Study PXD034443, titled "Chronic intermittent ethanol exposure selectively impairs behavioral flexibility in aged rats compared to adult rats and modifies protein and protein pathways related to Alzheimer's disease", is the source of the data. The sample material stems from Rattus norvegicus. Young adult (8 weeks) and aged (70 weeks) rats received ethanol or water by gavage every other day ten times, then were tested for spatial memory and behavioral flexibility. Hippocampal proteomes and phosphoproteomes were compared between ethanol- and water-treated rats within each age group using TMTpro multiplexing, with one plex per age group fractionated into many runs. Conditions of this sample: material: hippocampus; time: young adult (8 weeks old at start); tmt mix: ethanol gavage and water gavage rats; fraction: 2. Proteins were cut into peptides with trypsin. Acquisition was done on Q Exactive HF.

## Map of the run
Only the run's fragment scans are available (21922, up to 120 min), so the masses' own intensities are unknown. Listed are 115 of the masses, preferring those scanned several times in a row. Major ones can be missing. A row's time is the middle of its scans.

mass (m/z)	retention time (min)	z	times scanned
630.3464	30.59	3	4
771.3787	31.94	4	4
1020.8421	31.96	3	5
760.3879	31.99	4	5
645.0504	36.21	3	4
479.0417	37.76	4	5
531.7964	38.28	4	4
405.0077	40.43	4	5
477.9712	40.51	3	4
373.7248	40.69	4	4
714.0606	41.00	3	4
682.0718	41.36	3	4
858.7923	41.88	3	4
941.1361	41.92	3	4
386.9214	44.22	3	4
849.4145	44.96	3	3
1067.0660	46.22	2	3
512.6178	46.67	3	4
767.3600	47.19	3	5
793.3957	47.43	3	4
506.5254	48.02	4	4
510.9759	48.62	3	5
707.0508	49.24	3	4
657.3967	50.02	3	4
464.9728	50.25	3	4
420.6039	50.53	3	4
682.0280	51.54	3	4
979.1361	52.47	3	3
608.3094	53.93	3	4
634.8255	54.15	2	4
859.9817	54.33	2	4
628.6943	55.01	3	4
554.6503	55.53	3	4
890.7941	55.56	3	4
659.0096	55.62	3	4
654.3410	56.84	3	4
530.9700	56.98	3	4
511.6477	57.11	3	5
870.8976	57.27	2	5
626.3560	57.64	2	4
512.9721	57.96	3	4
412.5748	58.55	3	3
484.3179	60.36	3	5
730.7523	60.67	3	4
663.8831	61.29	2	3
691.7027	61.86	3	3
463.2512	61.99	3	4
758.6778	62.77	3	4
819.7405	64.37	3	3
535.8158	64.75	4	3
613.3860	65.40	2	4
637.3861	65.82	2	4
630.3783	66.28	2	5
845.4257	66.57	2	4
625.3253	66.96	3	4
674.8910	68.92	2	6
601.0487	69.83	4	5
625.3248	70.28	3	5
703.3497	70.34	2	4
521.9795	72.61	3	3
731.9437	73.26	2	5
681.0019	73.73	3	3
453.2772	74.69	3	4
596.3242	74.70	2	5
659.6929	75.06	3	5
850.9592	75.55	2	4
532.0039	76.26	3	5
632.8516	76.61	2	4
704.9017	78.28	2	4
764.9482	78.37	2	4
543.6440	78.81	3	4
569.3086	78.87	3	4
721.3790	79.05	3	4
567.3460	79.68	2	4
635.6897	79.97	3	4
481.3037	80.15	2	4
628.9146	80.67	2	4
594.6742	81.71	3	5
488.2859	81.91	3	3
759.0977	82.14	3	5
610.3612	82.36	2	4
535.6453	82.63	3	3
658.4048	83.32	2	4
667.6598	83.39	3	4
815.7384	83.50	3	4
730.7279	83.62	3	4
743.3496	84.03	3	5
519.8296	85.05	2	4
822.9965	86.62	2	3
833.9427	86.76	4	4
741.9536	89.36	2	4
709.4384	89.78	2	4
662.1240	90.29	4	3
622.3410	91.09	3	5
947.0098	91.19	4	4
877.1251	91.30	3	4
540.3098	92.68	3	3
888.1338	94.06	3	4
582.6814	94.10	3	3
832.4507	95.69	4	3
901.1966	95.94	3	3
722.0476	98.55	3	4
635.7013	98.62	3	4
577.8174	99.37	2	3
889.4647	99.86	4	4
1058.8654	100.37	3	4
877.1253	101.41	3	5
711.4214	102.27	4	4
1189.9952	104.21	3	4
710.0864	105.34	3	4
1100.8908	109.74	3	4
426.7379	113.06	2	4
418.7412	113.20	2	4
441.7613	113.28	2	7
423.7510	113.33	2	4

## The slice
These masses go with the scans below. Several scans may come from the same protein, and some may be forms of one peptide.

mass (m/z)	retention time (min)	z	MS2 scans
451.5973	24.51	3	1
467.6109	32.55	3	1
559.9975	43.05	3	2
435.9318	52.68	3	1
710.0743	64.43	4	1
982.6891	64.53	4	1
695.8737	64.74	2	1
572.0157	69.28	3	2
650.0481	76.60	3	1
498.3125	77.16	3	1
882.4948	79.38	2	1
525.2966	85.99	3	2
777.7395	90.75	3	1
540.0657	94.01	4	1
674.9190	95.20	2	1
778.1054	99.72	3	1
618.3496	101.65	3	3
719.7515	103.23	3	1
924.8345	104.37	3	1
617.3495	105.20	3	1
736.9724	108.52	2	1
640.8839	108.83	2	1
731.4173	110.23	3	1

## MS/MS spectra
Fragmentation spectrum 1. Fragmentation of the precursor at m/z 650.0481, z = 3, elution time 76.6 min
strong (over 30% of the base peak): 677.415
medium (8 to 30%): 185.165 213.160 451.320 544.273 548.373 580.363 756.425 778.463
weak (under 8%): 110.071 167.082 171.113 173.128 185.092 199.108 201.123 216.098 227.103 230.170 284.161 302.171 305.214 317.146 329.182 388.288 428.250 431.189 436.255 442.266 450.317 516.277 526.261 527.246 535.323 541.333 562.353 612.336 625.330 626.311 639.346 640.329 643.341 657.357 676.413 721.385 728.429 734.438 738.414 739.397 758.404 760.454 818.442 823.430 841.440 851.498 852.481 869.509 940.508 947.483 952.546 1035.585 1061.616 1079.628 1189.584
Call: VISQTNLITTVTPEK[TMTpro] - 99%
Source protein: Erythrocyte membrane protein band 4.1-like 3 (Epb41l3, A6KF70)
Matched peaks:
ion	m/z
y3	677.415
y1	451.320
a2	185.165
y4	778.463
y2	580.363
b7	756.425
b2	213.160
b6	643.341
b7-NH3	739.397
b8	869.509
internal SQ	216.098
internal TP	199.108
internal ISQ	329.182
y2-H2O	562.353
internal IS	201.123
b9-H2O	952.546
b7-H2O	738.414
internal IS-CO	173.128
internal PE	227.103
b8-NH3	852.481
cleaved tag	305.214
internal TTV-H2O	284.161
b6-NH3	626.311
internal TNLI	442.266
b6-H2O	625.330
a7	728.429
internal TTV	302.171
internal TP-CO	171.113
b4	428.250
y7	1079.628
y7-H2O	1061.616
b8-H2O	851.498
y4-H2O	760.454
internal SQTN	431.189
internal SQT	317.146

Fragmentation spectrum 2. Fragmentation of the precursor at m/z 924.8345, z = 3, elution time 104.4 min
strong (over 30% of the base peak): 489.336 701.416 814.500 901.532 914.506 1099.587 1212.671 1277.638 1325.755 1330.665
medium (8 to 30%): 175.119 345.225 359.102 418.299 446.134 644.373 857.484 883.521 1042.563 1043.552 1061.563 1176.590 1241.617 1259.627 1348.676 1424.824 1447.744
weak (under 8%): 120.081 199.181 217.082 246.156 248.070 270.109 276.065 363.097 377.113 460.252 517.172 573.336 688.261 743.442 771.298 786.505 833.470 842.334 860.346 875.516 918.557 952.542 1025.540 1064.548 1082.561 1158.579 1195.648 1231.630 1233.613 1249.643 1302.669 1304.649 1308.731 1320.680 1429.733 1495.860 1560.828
Call: [TMTpro]-LAPDLSC[Carbamidomethyl]DTAVILGQGNVALDVAR - 99%
Source protein: NADPH:adrenodoxin oxidoreductase, mitochondrial (Fdxr, P56522)
Matched peaks:
ion	m/z
y11	1099.587
b5	814.500
b6	901.532
y12	1212.671
b2	489.336
b9	1277.638
b10-H2O	1330.665
b4	701.416
y9	914.506
y13	1325.755
b9-H2O	1259.627
b6-H2O	883.521
b10	1348.676
internal C[Carbamidomethyl]DT-H2O	359.102
y10	1042.563
y3	345.225
y6	644.373
b11	1447.744
b1	418.299
b8	1176.590
y14	1424.824
b7	1061.563
y1	175.119
b7-H2O	1043.552
y8	857.484
y11-NH3	1082.561
y4	460.252
y10-NH3	1025.540
y7	743.442
y5	573.336
internal SC[Carbamidomethyl]D	363.097
internal C[Carbamidomethyl]D	276.065
y2	246.156
internal PDLSC[Carbamidomethyl]D	688.261
b8-H2O	1158.579
internal C[Carbamidomethyl]DT	377.113
internal SC[Carbamidomethyl]	248.070
y12-NH3	1195.648
b12	1560.828
y15	1495.860
a5	786.505
y13-NH3	1308.731
b11-H2O	1429.733
internal DT	217.082
a9	1249.643
a10	1320.680

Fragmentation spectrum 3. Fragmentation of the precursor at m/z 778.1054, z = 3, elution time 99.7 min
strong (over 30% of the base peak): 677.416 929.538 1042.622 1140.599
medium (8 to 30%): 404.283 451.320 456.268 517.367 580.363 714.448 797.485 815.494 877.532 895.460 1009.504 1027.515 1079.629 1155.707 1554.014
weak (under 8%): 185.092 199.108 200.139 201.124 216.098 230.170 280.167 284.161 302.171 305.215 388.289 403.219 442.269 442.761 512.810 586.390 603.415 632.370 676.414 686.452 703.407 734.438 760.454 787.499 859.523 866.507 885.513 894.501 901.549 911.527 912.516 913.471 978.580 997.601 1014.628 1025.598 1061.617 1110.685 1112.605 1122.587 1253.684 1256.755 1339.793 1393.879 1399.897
Against scan 1, this peptide measures about 384.17 Da heavier. Recurring here: scan 1's y1, y2, y3 and y7. Shifted by that mass: scan 1's b6 to 1027.515, b7 to 1140.599, b8 to 1253.684.
Call: [TMTpro]-VIS[Phospho]QTNLITTVTPEK[TMTpro] - 99%
Source protein: Erythrocyte membrane protein band 4.1-like 3 (Epb41l3, A6KF70)
Matched peaks:
ion	m/z
y3	677.416
b7	1140.599
b7-H3PO4	1042.622
b6-H3PO4	929.538
y1	451.320
b6	1027.515
b4-H3PO4	714.448
b5-H3PO4	815.494
b6-H2O	1009.504
y2	580.363
b8-H3PO4	1155.707
b1	404.283
y7	1079.629
b2	517.367
y5	877.532
b5-H2O	895.460
b8	1253.684
internal TV	201.124
b5	913.471
y6	978.580
b9-H3PO4	1256.755
b3-H3PO4	586.390
cleaved tag	305.215
internal TTV-H2O	284.161
internal TNLI	442.269
y4-H2O	760.454
b7-H2O	1122.587
internal TP	199.108
internal TTVT	403.219
internal TTV	302.171
internal TN	216.098
y5-H2O	859.523
a7	1112.605
y7-H2O	1061.617

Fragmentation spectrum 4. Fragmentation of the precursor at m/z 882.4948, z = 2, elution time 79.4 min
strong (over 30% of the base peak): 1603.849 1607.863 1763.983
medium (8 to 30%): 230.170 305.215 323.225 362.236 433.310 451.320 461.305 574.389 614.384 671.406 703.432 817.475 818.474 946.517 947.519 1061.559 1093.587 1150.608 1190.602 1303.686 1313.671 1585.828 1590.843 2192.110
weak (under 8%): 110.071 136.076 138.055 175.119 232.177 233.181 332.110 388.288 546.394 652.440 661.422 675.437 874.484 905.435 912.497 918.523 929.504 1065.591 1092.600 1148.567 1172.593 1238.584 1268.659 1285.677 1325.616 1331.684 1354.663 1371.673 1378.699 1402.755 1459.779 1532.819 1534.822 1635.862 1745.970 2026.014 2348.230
Call: [TMTpro]-GVLENEFGYK[TMTpro] - 99%
Source protein: Interleukin-1 receptor accessory protein (Il1rap, Q63621)
Matched peaks:
ion	m/z
precursor	1763.983
y1	451.320
y4	818.474
y3	671.406
b2	461.305
y5	947.519
b4	703.432
b7	1093.587
b3	574.389
y6	1061.559
b6	946.517
b1	362.236
b8	1150.608
b9	1313.671
cleaved tag	305.215
y7	1190.602
y8	1303.686
y2	614.384
a2	433.310
b5	817.475
y8-H2O	1285.677
a6	918.523
a7	1065.591
immonium Y	136.076
a3	546.394
y9	1402.755
a4	675.437
y7-H2O	1172.593

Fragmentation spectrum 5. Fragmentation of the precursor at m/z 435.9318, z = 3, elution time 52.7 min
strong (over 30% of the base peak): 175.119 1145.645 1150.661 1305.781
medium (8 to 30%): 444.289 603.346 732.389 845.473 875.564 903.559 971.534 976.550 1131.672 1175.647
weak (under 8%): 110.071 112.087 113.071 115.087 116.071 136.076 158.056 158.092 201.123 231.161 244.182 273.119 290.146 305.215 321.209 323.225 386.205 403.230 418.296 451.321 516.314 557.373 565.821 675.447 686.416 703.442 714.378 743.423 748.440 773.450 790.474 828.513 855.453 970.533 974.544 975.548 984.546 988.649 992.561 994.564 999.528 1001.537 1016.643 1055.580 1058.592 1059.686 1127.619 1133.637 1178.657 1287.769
Call: [TMTpro]-RIESLIDR - 99%
Source protein: Cullin-4B (Cul4b, A6JMK5)
Matched peaks:
ion	m/z
precursor	1305.781
y1	175.119
y5	603.346
y7	845.473
b7	1131.672
y6	732.389
b5	903.559
a5	875.564
y3	403.230
b2-NH3	557.373
y2-NH3	273.119
immonium R-NH3	112.087
y1-NH3	158.092
y4	516.314
b4	790.474
b6	1016.643
y6-H2O	714.378
b1 2+	231.161
cleaved tag	305.215
b3	703.442
y2	290.146
b4-NH3	773.450
b3-NH3	686.416
a3	675.447
a6	988.649
y3-NH3	386.205

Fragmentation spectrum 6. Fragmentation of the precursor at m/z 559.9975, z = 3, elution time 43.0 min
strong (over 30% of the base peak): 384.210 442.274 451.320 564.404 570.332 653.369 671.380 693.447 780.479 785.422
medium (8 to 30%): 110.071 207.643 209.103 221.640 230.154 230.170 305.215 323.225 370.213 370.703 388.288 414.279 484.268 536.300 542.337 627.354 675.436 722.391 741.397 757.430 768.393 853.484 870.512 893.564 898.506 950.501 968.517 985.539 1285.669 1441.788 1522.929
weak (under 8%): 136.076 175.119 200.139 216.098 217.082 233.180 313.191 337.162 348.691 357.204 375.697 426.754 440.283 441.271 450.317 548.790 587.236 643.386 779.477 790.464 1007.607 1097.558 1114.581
Call: [TMTpro]-HQTNISELK[TMTpro] - 99%
Source protein: Erythrocyte membrane protein band 4.1-like 3 (Epb41l3, A6KF70)
Matched peaks:
ion	m/z
b4	785.422
y4	780.479
y1	451.320
b1	442.274
b2	570.332
y2	564.404
b3	671.380
b4-H2O 2+	384.210
b3-H2O	653.369
y3	693.447
immonium H	110.071
b5	898.506
a4	757.430
b4-NH3	768.393
a5	870.512
cleaved tag	305.215
a1	414.279
a2	542.337
b6-H2O 2+	484.268
y5	893.564
y3-H2O	675.436
b1 2+	221.640
b6-NH3	968.517
b6	985.539
internal TN	216.098
b7	1114.581
a3	643.386
y6	1007.607
internal SE	217.082
b7-H2O 2+	548.790
b7-NH3	1097.558

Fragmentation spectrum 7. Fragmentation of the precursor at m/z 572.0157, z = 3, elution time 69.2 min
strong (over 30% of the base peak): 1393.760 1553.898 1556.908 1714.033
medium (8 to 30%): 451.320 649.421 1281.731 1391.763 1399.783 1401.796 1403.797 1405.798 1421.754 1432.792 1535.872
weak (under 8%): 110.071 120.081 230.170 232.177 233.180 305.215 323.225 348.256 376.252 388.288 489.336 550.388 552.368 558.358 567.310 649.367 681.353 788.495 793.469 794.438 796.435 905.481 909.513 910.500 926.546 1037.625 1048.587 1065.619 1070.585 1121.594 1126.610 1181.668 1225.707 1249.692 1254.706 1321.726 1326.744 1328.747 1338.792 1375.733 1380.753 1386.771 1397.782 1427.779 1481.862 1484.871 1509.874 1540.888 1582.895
Call: [TMTpro]-AIC[Carbamidomethyl]FLRPTK[TMTpro] - 90%
Source protein: Vacuolar protein sorting-associated protein 45 (Vps45, O08700)
Matched peaks:
ion	m/z
precursor	1714.033
y3	649.421
y1	451.320
b3	649.367
immonium F	120.081
b4	796.435
b2	489.336
b1	376.252
b6	1065.619
cleaved tag	305.215
y4-NH3	788.495
y8	1338.792
y7	1225.707
y2	552.368
b5	909.513
a6	1037.625
b6-NH3	1048.587
a1	348.256

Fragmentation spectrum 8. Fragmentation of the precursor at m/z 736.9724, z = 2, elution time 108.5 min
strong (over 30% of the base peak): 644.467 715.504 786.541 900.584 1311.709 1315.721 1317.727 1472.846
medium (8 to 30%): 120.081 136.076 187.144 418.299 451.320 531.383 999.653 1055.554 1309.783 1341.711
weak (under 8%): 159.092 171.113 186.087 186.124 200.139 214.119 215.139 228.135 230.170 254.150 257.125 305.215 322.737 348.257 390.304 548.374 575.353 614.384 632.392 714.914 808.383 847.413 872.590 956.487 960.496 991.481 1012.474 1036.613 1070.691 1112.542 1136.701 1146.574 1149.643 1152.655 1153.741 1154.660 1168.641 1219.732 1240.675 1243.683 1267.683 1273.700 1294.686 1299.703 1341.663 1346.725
Call: [TMTpro]-LLLAANVATLGL - 99%
Source protein: Neurochondrin (Ncdn, O35095)
Matched peaks:
ion	m/z
b4	715.504
b6	900.584
b5	786.541
b3	644.467
b7	999.653
b2	531.383
b1	418.299
cleaved tag	305.215
internal AAN	257.125
a6	872.590
b8	1070.691
y2-H2O	171.113
a1	390.304

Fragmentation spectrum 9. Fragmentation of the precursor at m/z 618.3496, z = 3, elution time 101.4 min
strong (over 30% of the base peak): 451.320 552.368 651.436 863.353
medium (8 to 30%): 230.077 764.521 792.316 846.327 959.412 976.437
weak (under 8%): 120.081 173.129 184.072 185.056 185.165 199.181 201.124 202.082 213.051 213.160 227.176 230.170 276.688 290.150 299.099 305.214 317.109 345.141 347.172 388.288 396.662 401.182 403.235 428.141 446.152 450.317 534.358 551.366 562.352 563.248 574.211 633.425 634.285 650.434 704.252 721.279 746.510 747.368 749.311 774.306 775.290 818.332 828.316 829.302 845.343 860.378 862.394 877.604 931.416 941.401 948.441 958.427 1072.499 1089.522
Call: NDSEQFAALLLVTK[TMTpro] - 99%
Source protein: Neurochondrin (Ncdn, O35095)
Matched peaks:
ion	m/z
y2	552.368
y3	651.436
y1	451.320
b8	863.353
b9	976.437
y4	764.521
b8-NH3	846.327
b2	230.077
b7	792.316
b9-NH3	959.412
b6	721.279
internal LV-CO	185.165
b10	1089.522
b7-NH3	775.290
b8-H2O	845.343
internal LL	227.176
b9-H2O	958.427
internal LL-CO	199.181
a2	202.082
y4-H2O	746.510
y5	877.604
b5	574.211
y3-H2O	633.425
cleaved tag	305.214
immonium F	120.081
b3-H2O	299.099
internal LV	213.160
b4-H2O	428.141
internal VT	201.124
internal FAA	290.150
y2 2+	276.688
b10-NH3	1072.499
b4	446.152
internal SEQ	345.141
y2-H2O	534.358
b7-H2O	774.306
a9	948.441
b3	317.109
b2-NH3	213.051
internal VT-CO	173.129
internal QFA	347.172
b6-NH3	704.252
internal FAAL	403.235

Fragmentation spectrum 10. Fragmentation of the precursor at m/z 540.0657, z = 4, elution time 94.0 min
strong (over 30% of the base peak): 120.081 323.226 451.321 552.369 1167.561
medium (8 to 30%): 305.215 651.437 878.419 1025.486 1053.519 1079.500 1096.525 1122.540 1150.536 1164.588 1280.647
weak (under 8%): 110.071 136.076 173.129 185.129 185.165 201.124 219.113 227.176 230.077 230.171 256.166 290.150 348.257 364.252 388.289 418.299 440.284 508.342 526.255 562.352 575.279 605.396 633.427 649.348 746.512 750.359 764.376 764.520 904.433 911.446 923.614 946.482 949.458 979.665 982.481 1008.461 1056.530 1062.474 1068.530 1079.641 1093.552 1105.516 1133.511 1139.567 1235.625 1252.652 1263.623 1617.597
Relative to scan 9, the neutral mass is about 304.21 Da heavier. The peaks in common include that scan's y1, y2, y3 and y4. Shifted by that mass: scan 9's b4 to 750.359, b5 to 878.419, b6 to 1025.486, b7 to 1096.525, b8 to 1167.561.
Call: [TMTpro]-NDSEQFAALLLVTK[TMTpro] - 99%
Source protein: Neurochondrin (Ncdn, O35095)
Matched peaks:
ion	m/z
y2	552.369
y1	451.321
b8	1167.561
immonium F	120.081
b8-NH3	1150.536
y3	651.437
b9	1280.647
b7	1096.525
b7-NH3	1079.500
b5	878.419
cleaved tag	305.215
b6	1025.486
a8	1139.567
y3-H2O	633.427
b4	750.359
b9-NH3	1263.623
internal FAA	290.150
a9	1252.652
internal FA	219.113
y4	764.520
y4-H2O	746.512
b6-NH3	1008.461
a7	1068.530
internal AAL	256.166
internal VT-CO	173.129
internal VT	201.124
internal LL	227.176
internal AL	185.129

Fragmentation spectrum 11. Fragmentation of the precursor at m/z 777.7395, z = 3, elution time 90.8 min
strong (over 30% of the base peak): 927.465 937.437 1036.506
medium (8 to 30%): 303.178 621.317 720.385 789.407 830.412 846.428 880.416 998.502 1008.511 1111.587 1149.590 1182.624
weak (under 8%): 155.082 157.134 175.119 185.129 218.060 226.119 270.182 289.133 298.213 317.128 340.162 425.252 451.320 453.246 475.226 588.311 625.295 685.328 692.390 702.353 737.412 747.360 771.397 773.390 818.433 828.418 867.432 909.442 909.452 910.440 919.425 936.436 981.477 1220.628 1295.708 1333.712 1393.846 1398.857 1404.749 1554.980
Call: [TMTpro]-GSGDVC[Carbamidomethyl]GVLALAPGANLGDGAR - 99%
Source protein: Probable N-acetyltransferase 14 (Nat14, A6KNQ5)
Matched peaks:
ion	m/z
y10	927.465
b7	937.437
b8	1036.506
b5	720.385
y11	998.502
b4	621.317
b6	880.416
y3	303.178
y12	1111.587
b9	1149.590
a8	1008.511
y13	1182.624
y9	830.412
b10	1220.628
y14	1295.708
y10-NH3	910.440
y1	175.119
y5	475.226
y8	773.390
internal LA	185.129
y7	702.353
internal VC[Carbamidomethyl]G	317.128
y10-H2O	909.452
internal C[Carbamidomethyl]G	218.060
internal APG	226.119
internal LA-CO	157.134
internal PGAN	340.162
y6	588.311
b7-H2O	919.425
a5	692.390
internal PGANL	453.246
internal PG	155.082
b11	1333.712
internal LAL	298.213
y11-NH3	981.477
internal GVL	270.182
a7	909.442
b12	1404.749
y7-NH3	685.328

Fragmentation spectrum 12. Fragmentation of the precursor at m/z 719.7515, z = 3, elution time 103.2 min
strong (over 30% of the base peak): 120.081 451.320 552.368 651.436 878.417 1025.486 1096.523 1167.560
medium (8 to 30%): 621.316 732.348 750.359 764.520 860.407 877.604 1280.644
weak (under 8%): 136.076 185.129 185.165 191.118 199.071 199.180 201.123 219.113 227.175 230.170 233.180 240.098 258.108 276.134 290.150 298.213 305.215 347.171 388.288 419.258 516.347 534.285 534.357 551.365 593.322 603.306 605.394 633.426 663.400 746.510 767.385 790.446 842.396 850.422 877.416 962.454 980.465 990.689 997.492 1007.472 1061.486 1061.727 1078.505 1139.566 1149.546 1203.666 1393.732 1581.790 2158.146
The same neutral mass as scan 10, in a different charge state, but 9 min later. Shared peaks include that scan's b6, b7, b8, b9, y1, y2, y3 and y4.
Call: [TMTpro]-NDSEQFAALLLVTK[TMTpro] - 99%
Source protein: Neurochondrin (Ncdn, O35095)
Matched peaks:
ion	m/z
b5	878.417
b7	1096.523
b6	1025.486
b8	1167.560
y2	552.368
immonium F	120.081
y3	651.436
y1	451.320
y4	764.520
b4	750.359
b9	1280.644
b4-H2O	732.348
b5-H2O	860.407
b3	621.316
y5	877.604
b6-H2O	1007.472
b7-H2O	1078.505
b2	534.285
a6	997.492
b3-H2O	603.306
internal FA	219.113
internal LL	227.175
cleaved tag	305.215
b8-H2O	1149.546
internal FAA	290.150
internal LL-CO	199.180
a5	850.422
a8	1139.566
b10	1393.732
y6	990.689
y2-H2O	534.357
y3-H2O	633.426
internal EQ	258.108
b1	419.258
internal QFA	347.171
y4-H2O	746.510
y7	1061.727
internal ALL	298.213
internal VT	201.123
internal QF	276.134
internal FA-CO	191.118
internal EQ-H2O	240.098
internal AL	185.129
a3	593.322

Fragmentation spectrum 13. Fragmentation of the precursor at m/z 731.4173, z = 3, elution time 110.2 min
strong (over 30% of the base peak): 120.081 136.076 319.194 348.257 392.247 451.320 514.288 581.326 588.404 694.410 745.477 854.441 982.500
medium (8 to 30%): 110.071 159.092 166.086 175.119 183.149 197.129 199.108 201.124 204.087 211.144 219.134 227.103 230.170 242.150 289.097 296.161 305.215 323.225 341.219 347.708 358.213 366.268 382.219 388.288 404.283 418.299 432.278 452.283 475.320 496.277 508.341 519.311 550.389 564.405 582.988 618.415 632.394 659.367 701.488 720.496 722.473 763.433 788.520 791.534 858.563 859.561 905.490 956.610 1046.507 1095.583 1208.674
Call: [TMTpro]-FELC[Carbamidomethyl]QLLPLFLPPTTV - 99%
Source protein: Neurochondrin (Ncdn, O35095)
Matched peaks:
ion	m/z
immonium F	120.081
b3	694.410
y5	514.288
b5	982.500
b2	581.326
b4	854.441
b6	1095.583
cleaved tag	305.215
internal PLF	358.213
b7	1208.674
y2	219.134
y2-H2O	201.124
internal PPT	296.161
b1	452.283
y5-H2O	496.277

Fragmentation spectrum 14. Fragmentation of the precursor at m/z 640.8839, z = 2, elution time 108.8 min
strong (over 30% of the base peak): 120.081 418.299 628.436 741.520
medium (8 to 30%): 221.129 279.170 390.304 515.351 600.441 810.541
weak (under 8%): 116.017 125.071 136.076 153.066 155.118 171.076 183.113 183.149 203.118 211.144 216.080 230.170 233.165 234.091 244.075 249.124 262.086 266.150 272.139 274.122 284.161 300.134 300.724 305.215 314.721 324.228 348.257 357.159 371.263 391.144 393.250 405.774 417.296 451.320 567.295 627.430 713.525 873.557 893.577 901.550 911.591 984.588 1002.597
Call: [TMTpro]-IPILC[Carbamidomethyl]TFL - 98%
Source protein: Neurochondrin (Ncdn, O35095)
Matched peaks:
ion	m/z
b3	628.436
b1	418.299
immonium F	120.081
b4	741.520
b2	515.351
internal TF-CO	221.129
a1	390.304
y2	279.170
a3	600.441
b6-H2O	984.588
cleaved tag	305.215
internal TF	249.124
b5	901.550
internal C[Carbamidomethyl]T-H2O	244.075
internal PI	211.144
internal PIL	324.228
internal C[Carbamidomethyl]T	262.086
internal C[Carbamidomethyl]T-CO	234.091
internal PI-CO	183.149
a4	713.525
b6	1002.597
internal LC[Carbamidomethyl]	274.122
a5	873.557

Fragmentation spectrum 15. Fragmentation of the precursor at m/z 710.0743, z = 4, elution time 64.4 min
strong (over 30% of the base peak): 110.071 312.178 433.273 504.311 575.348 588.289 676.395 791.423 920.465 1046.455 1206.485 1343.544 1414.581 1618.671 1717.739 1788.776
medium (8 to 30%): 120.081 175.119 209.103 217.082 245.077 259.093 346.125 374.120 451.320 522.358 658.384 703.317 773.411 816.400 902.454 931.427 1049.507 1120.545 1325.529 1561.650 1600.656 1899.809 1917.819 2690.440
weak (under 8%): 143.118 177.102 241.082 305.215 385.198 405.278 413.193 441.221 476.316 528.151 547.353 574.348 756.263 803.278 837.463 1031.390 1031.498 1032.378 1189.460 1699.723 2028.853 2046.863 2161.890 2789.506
Call: [TMTpro]-QAATDEEAVGFAHC[Carbamidomethyl]DDLDFEHR - 99%
Source protein: Vesicular inhibitory amino acid transporter (Slc32a1, O35458)
Matched peaks:
ion	m/z
y10	1343.544
b2	504.311
b3	575.348
y9	1206.485
y13	1618.671
b5	791.423
b1	433.273
b4	676.395
immonium H	110.071
y4	588.289
y11	1414.581
y14	1717.739
y15	1788.776
b6	920.465
y8	1046.455
y2	312.178
y6	816.400
y7	931.427
y1	175.119
internal TD	217.082
y5	703.317
internal DE	245.077
b5-H2O	773.411
y12	1561.650
b6-H2O	902.454
immonium F	120.081
b7	1049.507
b4-H2O	658.384
y16	1917.819
internal EE	259.093
b8	1120.545
internal AH	209.103
y16-H2O	1899.809
internal TDE	346.125
y10-H2O	1325.529
internal DEE	374.120
y13-H2O	1600.656
a3	547.353
y9-NH3	1189.460
internal GFAH	413.193
y17-H2O	2028.853
b7-H2O	1031.498
y17	2046.863
a2	476.316
y3	441.221
cleaved tag	305.215
y18	2161.890
a1	405.278
y14-H2O	1699.723
internal EE-H2O	241.082
internal HC[Carbamidomethyl]DD	528.151

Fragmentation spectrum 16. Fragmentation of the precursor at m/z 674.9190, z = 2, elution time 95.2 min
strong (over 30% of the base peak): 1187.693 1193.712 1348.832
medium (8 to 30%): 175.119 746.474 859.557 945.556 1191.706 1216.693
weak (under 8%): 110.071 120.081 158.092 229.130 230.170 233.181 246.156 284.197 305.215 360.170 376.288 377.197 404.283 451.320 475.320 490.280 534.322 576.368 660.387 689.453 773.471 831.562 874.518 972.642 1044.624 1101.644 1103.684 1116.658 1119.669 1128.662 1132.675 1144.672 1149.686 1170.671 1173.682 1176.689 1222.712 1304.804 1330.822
Call: [TMTpro]-VATLGLLMAR - 99%
Source protein: Neurochondrin (Ncdn, O35095)
Matched peaks:
ion	m/z
precursor	1348.832
y9	945.556
b5	746.474
b6	859.557
y1	175.119
b1	404.283
b7	972.642
y8	874.518
a1	376.288
cleaved tag	305.215
y7	773.471
b3	576.368
y6	660.387
b2	475.320
y2-NH3	229.130
b4	689.453
y3-NH3	360.170
b8	1103.684
y1-NH3	158.092
a6	831.562
y4	490.280
y3	377.197
y2	246.156
internal LGL	284.197

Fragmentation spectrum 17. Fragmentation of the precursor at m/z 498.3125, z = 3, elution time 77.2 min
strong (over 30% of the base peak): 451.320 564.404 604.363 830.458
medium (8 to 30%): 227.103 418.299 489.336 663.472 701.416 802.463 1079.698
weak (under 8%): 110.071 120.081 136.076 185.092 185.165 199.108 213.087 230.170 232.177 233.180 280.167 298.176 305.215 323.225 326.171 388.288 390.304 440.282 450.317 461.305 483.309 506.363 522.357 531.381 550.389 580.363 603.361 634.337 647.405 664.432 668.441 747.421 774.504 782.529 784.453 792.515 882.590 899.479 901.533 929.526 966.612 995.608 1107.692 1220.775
Call: [TMTpro]-LADPEVLK[TMTpro] - 99%
Source protein: CCR4-NOT transcription complex, subunit 4 (Cnot4, A0ABZ3NNF0)
Matched peaks:
ion	m/z
b3	604.363
y1	451.320
b5	830.458
y2	564.404
b1	418.299
b2	489.336
y3	663.472
internal PE	227.103
a5	802.463
b4	701.416
cleaved tag	305.215
internal PE-CO	199.108
b6	929.526
a1	390.304
y4-H2O	774.504
internal PEV	326.171
internal DP-CO	185.092
y4	792.515
a6	901.533
internal DP	213.087

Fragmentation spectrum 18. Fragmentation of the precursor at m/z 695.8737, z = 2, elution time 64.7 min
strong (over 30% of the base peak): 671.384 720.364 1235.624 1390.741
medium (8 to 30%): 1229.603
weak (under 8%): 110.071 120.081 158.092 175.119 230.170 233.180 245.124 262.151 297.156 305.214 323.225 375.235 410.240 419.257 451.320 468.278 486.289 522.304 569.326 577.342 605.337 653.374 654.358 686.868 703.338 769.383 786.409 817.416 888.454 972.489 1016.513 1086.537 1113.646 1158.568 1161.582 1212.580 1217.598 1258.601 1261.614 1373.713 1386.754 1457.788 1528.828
Call: [TMTpro]-NWDPAQLSR - 99%
Source protein: Vacuolar protein sorting-associated protein 45 (Vps45, O08700)
Matched peaks:
ion	m/z
y6	671.384
precursor	1390.741
b3	720.364
y1	175.119
internal PAQ	297.156
y6-NH3	654.358
b1	419.257
b5	888.454
b6	1016.513
y6-H2O	653.374
cleaved tag	305.214
y8	972.489
internal PAQL	410.240
b2	605.337
y7	786.409
y2-NH3	245.124
y1-NH3	158.092
b4	817.416
a2	577.342
y2	262.151
y7-NH3	769.383
b3-NH3	703.338
y3	375.235
precursor-H2O 2+	686.868

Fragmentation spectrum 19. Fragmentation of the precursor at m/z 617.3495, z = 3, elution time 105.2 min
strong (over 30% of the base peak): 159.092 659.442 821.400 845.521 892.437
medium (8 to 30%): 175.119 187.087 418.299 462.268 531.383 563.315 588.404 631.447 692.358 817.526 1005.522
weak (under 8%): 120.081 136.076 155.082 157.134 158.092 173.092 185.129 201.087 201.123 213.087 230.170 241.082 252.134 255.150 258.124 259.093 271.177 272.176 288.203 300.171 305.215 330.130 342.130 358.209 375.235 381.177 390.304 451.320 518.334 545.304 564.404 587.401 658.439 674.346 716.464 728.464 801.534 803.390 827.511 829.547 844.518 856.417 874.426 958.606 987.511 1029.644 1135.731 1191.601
Call: [TMTpro]-ILGAWLAEETSSLR - 99%
Source protein: Neurochondrin (Ncdn, O35095)
Matched peaks:
ion	m/z
b4	659.442
y8	892.437
immonium W	159.092
b5	845.521
y7	821.400
b3	588.404
y6	692.358
y5	563.315
a5	817.526
y9	1005.522
b1	418.299
a4	631.447
b2	531.383
y4	462.268
y1	175.119
b6	958.606
y7-H2O	803.390
y8-H2O	874.426
internal AE	201.087
y6-H2O	674.346
a1	390.304
y3	375.235
internal AE-CO	173.092
internal WL-CO	272.176
internal LA-CO	157.134
cleaved tag	305.215
internal LA	185.129
y2	288.203
y2-NH3	271.177
y3-NH3	358.209
y10	1191.601
y1-NH3	158.092
y9-H2O	987.511
internal EE	259.093
y5-H2O	545.304
b7	1029.644
internal WL	300.171
internal SL	201.123
internal EE-H2O	241.082
internal AW	258.124
b5-H2O	827.511
internal AEE	330.130

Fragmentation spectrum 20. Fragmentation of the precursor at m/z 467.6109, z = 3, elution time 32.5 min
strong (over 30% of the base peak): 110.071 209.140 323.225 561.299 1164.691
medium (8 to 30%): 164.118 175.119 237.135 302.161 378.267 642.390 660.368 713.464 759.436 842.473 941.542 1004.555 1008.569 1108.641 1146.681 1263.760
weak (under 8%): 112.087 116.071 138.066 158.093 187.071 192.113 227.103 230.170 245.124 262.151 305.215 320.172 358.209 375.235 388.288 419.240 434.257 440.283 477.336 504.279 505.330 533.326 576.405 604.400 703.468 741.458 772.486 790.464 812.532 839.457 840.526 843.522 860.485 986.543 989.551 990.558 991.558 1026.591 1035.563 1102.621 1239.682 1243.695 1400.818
Call: [TMTpro]-HVTVVGELSR - 99%
Source protein: Vacuolar protein sorting-associated protein 45 (Vps45, O08700)
Matched peaks:
ion	m/z
immonium H	110.071
y5	561.299
y6	660.368
y9-H2O	941.542
y8-H2O	842.473
y7	759.436
y1	175.119
b3	642.390
a4	713.464
y3	375.235
b4	741.458
precursor	1400.818
a5	812.532
y2-NH3	245.124
y1-NH3	158.093
cleaved tag	305.215
b7	1026.591
y3-NH3	358.209
b5	840.526
y8	860.485
y2	262.151
y4	504.279
immonium R-NH3	112.087
internal GE	187.071

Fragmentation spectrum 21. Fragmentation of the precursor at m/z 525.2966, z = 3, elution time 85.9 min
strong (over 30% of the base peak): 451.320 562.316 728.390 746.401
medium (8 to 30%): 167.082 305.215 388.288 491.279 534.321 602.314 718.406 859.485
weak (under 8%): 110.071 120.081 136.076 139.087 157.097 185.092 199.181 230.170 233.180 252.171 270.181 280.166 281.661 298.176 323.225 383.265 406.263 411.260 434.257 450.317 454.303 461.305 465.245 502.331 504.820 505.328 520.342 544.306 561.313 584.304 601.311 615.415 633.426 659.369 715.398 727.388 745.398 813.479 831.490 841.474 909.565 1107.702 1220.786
Call: [TMTpro]-EGAPSLLC[Trioxidation]K[TMTpro] - 90%
Source protein: Neurochondrin (Ncdn, O35095)
Matched peaks:
ion	m/z
y1	451.320
b3	562.316
b5-H2O	728.390
b5	746.401
y2	602.314
b2	491.279
a3	534.321
internal PS-H2O	167.082
b6	859.485
cleaved tag	305.215
a5	718.406
b1	434.257
y3	715.398
y2-H2O	584.304
internal PSL	298.176
internal PSL-H2O	280.166
internal PS	185.092
b6-H2O	841.474
a6	831.490
internal PS-CO	157.097
b4	659.369
internal PSLL	411.260
b3-H2O	544.306
a1	406.263

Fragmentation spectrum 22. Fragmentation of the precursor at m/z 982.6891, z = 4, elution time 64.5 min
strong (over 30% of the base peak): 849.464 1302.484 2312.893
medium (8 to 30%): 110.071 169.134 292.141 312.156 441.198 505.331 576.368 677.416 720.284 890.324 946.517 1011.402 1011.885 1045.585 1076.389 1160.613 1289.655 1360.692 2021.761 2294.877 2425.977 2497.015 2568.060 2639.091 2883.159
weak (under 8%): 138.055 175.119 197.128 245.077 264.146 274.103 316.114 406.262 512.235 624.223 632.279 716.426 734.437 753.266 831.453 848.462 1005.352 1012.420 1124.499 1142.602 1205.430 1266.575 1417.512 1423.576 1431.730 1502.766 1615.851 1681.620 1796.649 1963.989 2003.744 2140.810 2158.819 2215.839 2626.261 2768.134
Call: [TMTpro]-TVATGDPVDEAAALPGHPQDTYDPEADHEC[Carbamidomethyl]C[Carbamidomethyl]ER - 99%
Source protein: Potassium voltage-gated channel subfamily A member 2 (Kcna2, P63142)
Matched peaks:
ion	m/z
b6	849.464
y10	1302.484
y19	2312.893
y6	890.324
internal DPV	312.156
b3	576.368
b8	1045.585
b7	946.517
b10	1289.655
immonium H	110.071
b4	677.416
y17 3+	720.284
y20	2425.977
y22	2568.060
y8	1076.389
y16	2021.761
b11	1360.692
b9	1160.613
b2	505.331
y25	2883.159
internal PVDE	441.198
y19-H2O	2294.877
internal PGH	292.141
y21	2497.015
internal PV-CO	169.134
y23	2639.091
b6-H2O	831.453
y13	1681.620
y7	1005.352
b5	734.437
y11	1417.512
y17	2158.819
y5	753.266
y16-H2O	2003.744
y4	624.223
y24	2768.134
internal DE	245.077
internal TGD	274.103
b12	1431.730
b13	1502.766
b23	2626.261
b9-H2O	1142.602
b1	406.262
y18	2215.839
internal DEA	316.114
y17-H2O	2140.810
internal PGHPQD	632.279
b14	1615.851
y1	175.119
y14	1796.649
internal PVDEA	512.235
internal PV	197.128
b5-H2O	716.426
y9	1205.430

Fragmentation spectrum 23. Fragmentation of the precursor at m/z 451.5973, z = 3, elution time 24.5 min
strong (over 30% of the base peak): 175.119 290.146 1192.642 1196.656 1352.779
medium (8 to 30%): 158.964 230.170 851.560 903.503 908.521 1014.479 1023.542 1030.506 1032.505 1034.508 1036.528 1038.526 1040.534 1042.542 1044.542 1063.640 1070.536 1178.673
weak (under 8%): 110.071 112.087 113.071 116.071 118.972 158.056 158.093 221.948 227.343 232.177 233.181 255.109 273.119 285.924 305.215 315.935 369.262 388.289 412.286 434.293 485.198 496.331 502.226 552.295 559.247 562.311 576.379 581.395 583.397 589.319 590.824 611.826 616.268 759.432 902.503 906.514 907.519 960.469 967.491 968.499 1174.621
Call: [TMTpro]-K[TMTpro]GGPDDR - 99%
Source protein: Eukaryotic translation initiation factor 4H (Eif4h, Q5XI72)
Matched peaks:
ion	m/z
y2	290.146
precursor	1352.779
y1	175.119
b5	1063.640
b3	851.560
b6	1178.673
y6	616.268
y2-NH3	273.119
cleaved tag	305.215
immonium R-NH3	112.087
y1-NH3	158.093
y5	559.247
y4	502.226
b1 2+	369.262
y4-NH3	485.198

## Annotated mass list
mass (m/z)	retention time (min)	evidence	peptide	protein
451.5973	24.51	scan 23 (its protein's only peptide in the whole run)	[TMTpro]-K[TMTpro]GGPDDR	Eif4h (rests on one peptide)
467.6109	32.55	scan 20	[TMTpro]-HVTVVGELSR	Vps45
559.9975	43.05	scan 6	[TMTpro]-HQTNISELK[TMTpro]	Epb41l3
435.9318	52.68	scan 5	[TMTpro]-RIESLIDR	Cul4b
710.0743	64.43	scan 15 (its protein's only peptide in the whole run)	[TMTpro]-QAATDEEAVGFAHC[Carbamidomethyl]DDLDFEHR	Slc32a1 (rests on one peptide)
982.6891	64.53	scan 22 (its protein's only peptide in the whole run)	[TMTpro]-TVATGDPVDEAAALPGHPQDTYDPEADHEC[Carbamidomethyl]C[Carbamidomethyl]ER	Kcna2 (rests on one peptide)
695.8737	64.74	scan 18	[TMTpro]-NWDPAQLSR	Vps45
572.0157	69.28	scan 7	[TMTpro]-AIC[Carbamidomethyl]FLRPTK[TMTpro]	Vps45
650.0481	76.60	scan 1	VISQTNLITTVTPEK[TMTpro]	Epb41l3
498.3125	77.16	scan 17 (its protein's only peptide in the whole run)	[TMTpro]-LADPEVLK[TMTpro]	Cnot4 (rests on one peptide)
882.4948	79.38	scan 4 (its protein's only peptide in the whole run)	[TMTpro]-GVLENEFGYK[TMTpro]	Il1rap (rests on one peptide)
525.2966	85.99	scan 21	[TMTpro]-EGAPSLLC[Trioxidation]K[TMTpro]	Ncdn
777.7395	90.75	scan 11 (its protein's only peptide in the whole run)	[TMTpro]-GSGDVC[Carbamidomethyl]GVLALAPGANLGDGAR	Nat14 (rests on one peptide)
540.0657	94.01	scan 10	[TMTpro]-NDSEQFAALLLVTK[TMTpro]	Ncdn
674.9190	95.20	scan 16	[TMTpro]-VATLGLLMAR	Ncdn
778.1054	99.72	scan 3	[TMTpro]-VIS[Phospho]QTNLITTVTPEK[TMTpro]	Epb41l3
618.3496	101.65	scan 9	NDSEQFAALLLVTK[TMTpro]	Ncdn
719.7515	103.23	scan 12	[TMTpro]-NDSEQFAALLLVTK[TMTpro]	Ncdn
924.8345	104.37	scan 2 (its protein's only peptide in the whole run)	[TMTpro]-LAPDLSC[Carbamidomethyl]DTAVILGQGNVALDVAR	Fdxr (rests on one peptide)
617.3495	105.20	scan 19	[TMTpro]-ILGAWLAEETSSLR	Ncdn
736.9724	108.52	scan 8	[TMTpro]-LLLAANVATLGL	Ncdn
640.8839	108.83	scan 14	[TMTpro]-IPILC[Carbamidomethyl]TFL	Ncdn
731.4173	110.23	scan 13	[TMTpro]-FELC[Carbamidomethyl]QLLPLFLPPTTV	Ncdn

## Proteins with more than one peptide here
- Scans 1, 3 and 6: 2 peptides of Erythrocyte membrane protein band 4.1-like 3 (Epb41l3, A6KF70). These scans cover residues 479-493 and 747-755 of its 1105 residues.
- Scans 7, 18 and 20: 3 peptides of Vacuolar protein sorting-associated protein 45 (Vps45, O08700). These scans cover residues 68-76, 149-157 and 331-340 of its 570 residues.
- Scans 8, 9, 10, 12, 13, 14, 16, 19 and 21: 7 peptides of Neurochondrin (Ncdn, O35095). These scans cover residues 48-61, 130-137, 238-253, 398-411, 484-492 and 563-578 of its 729 residues.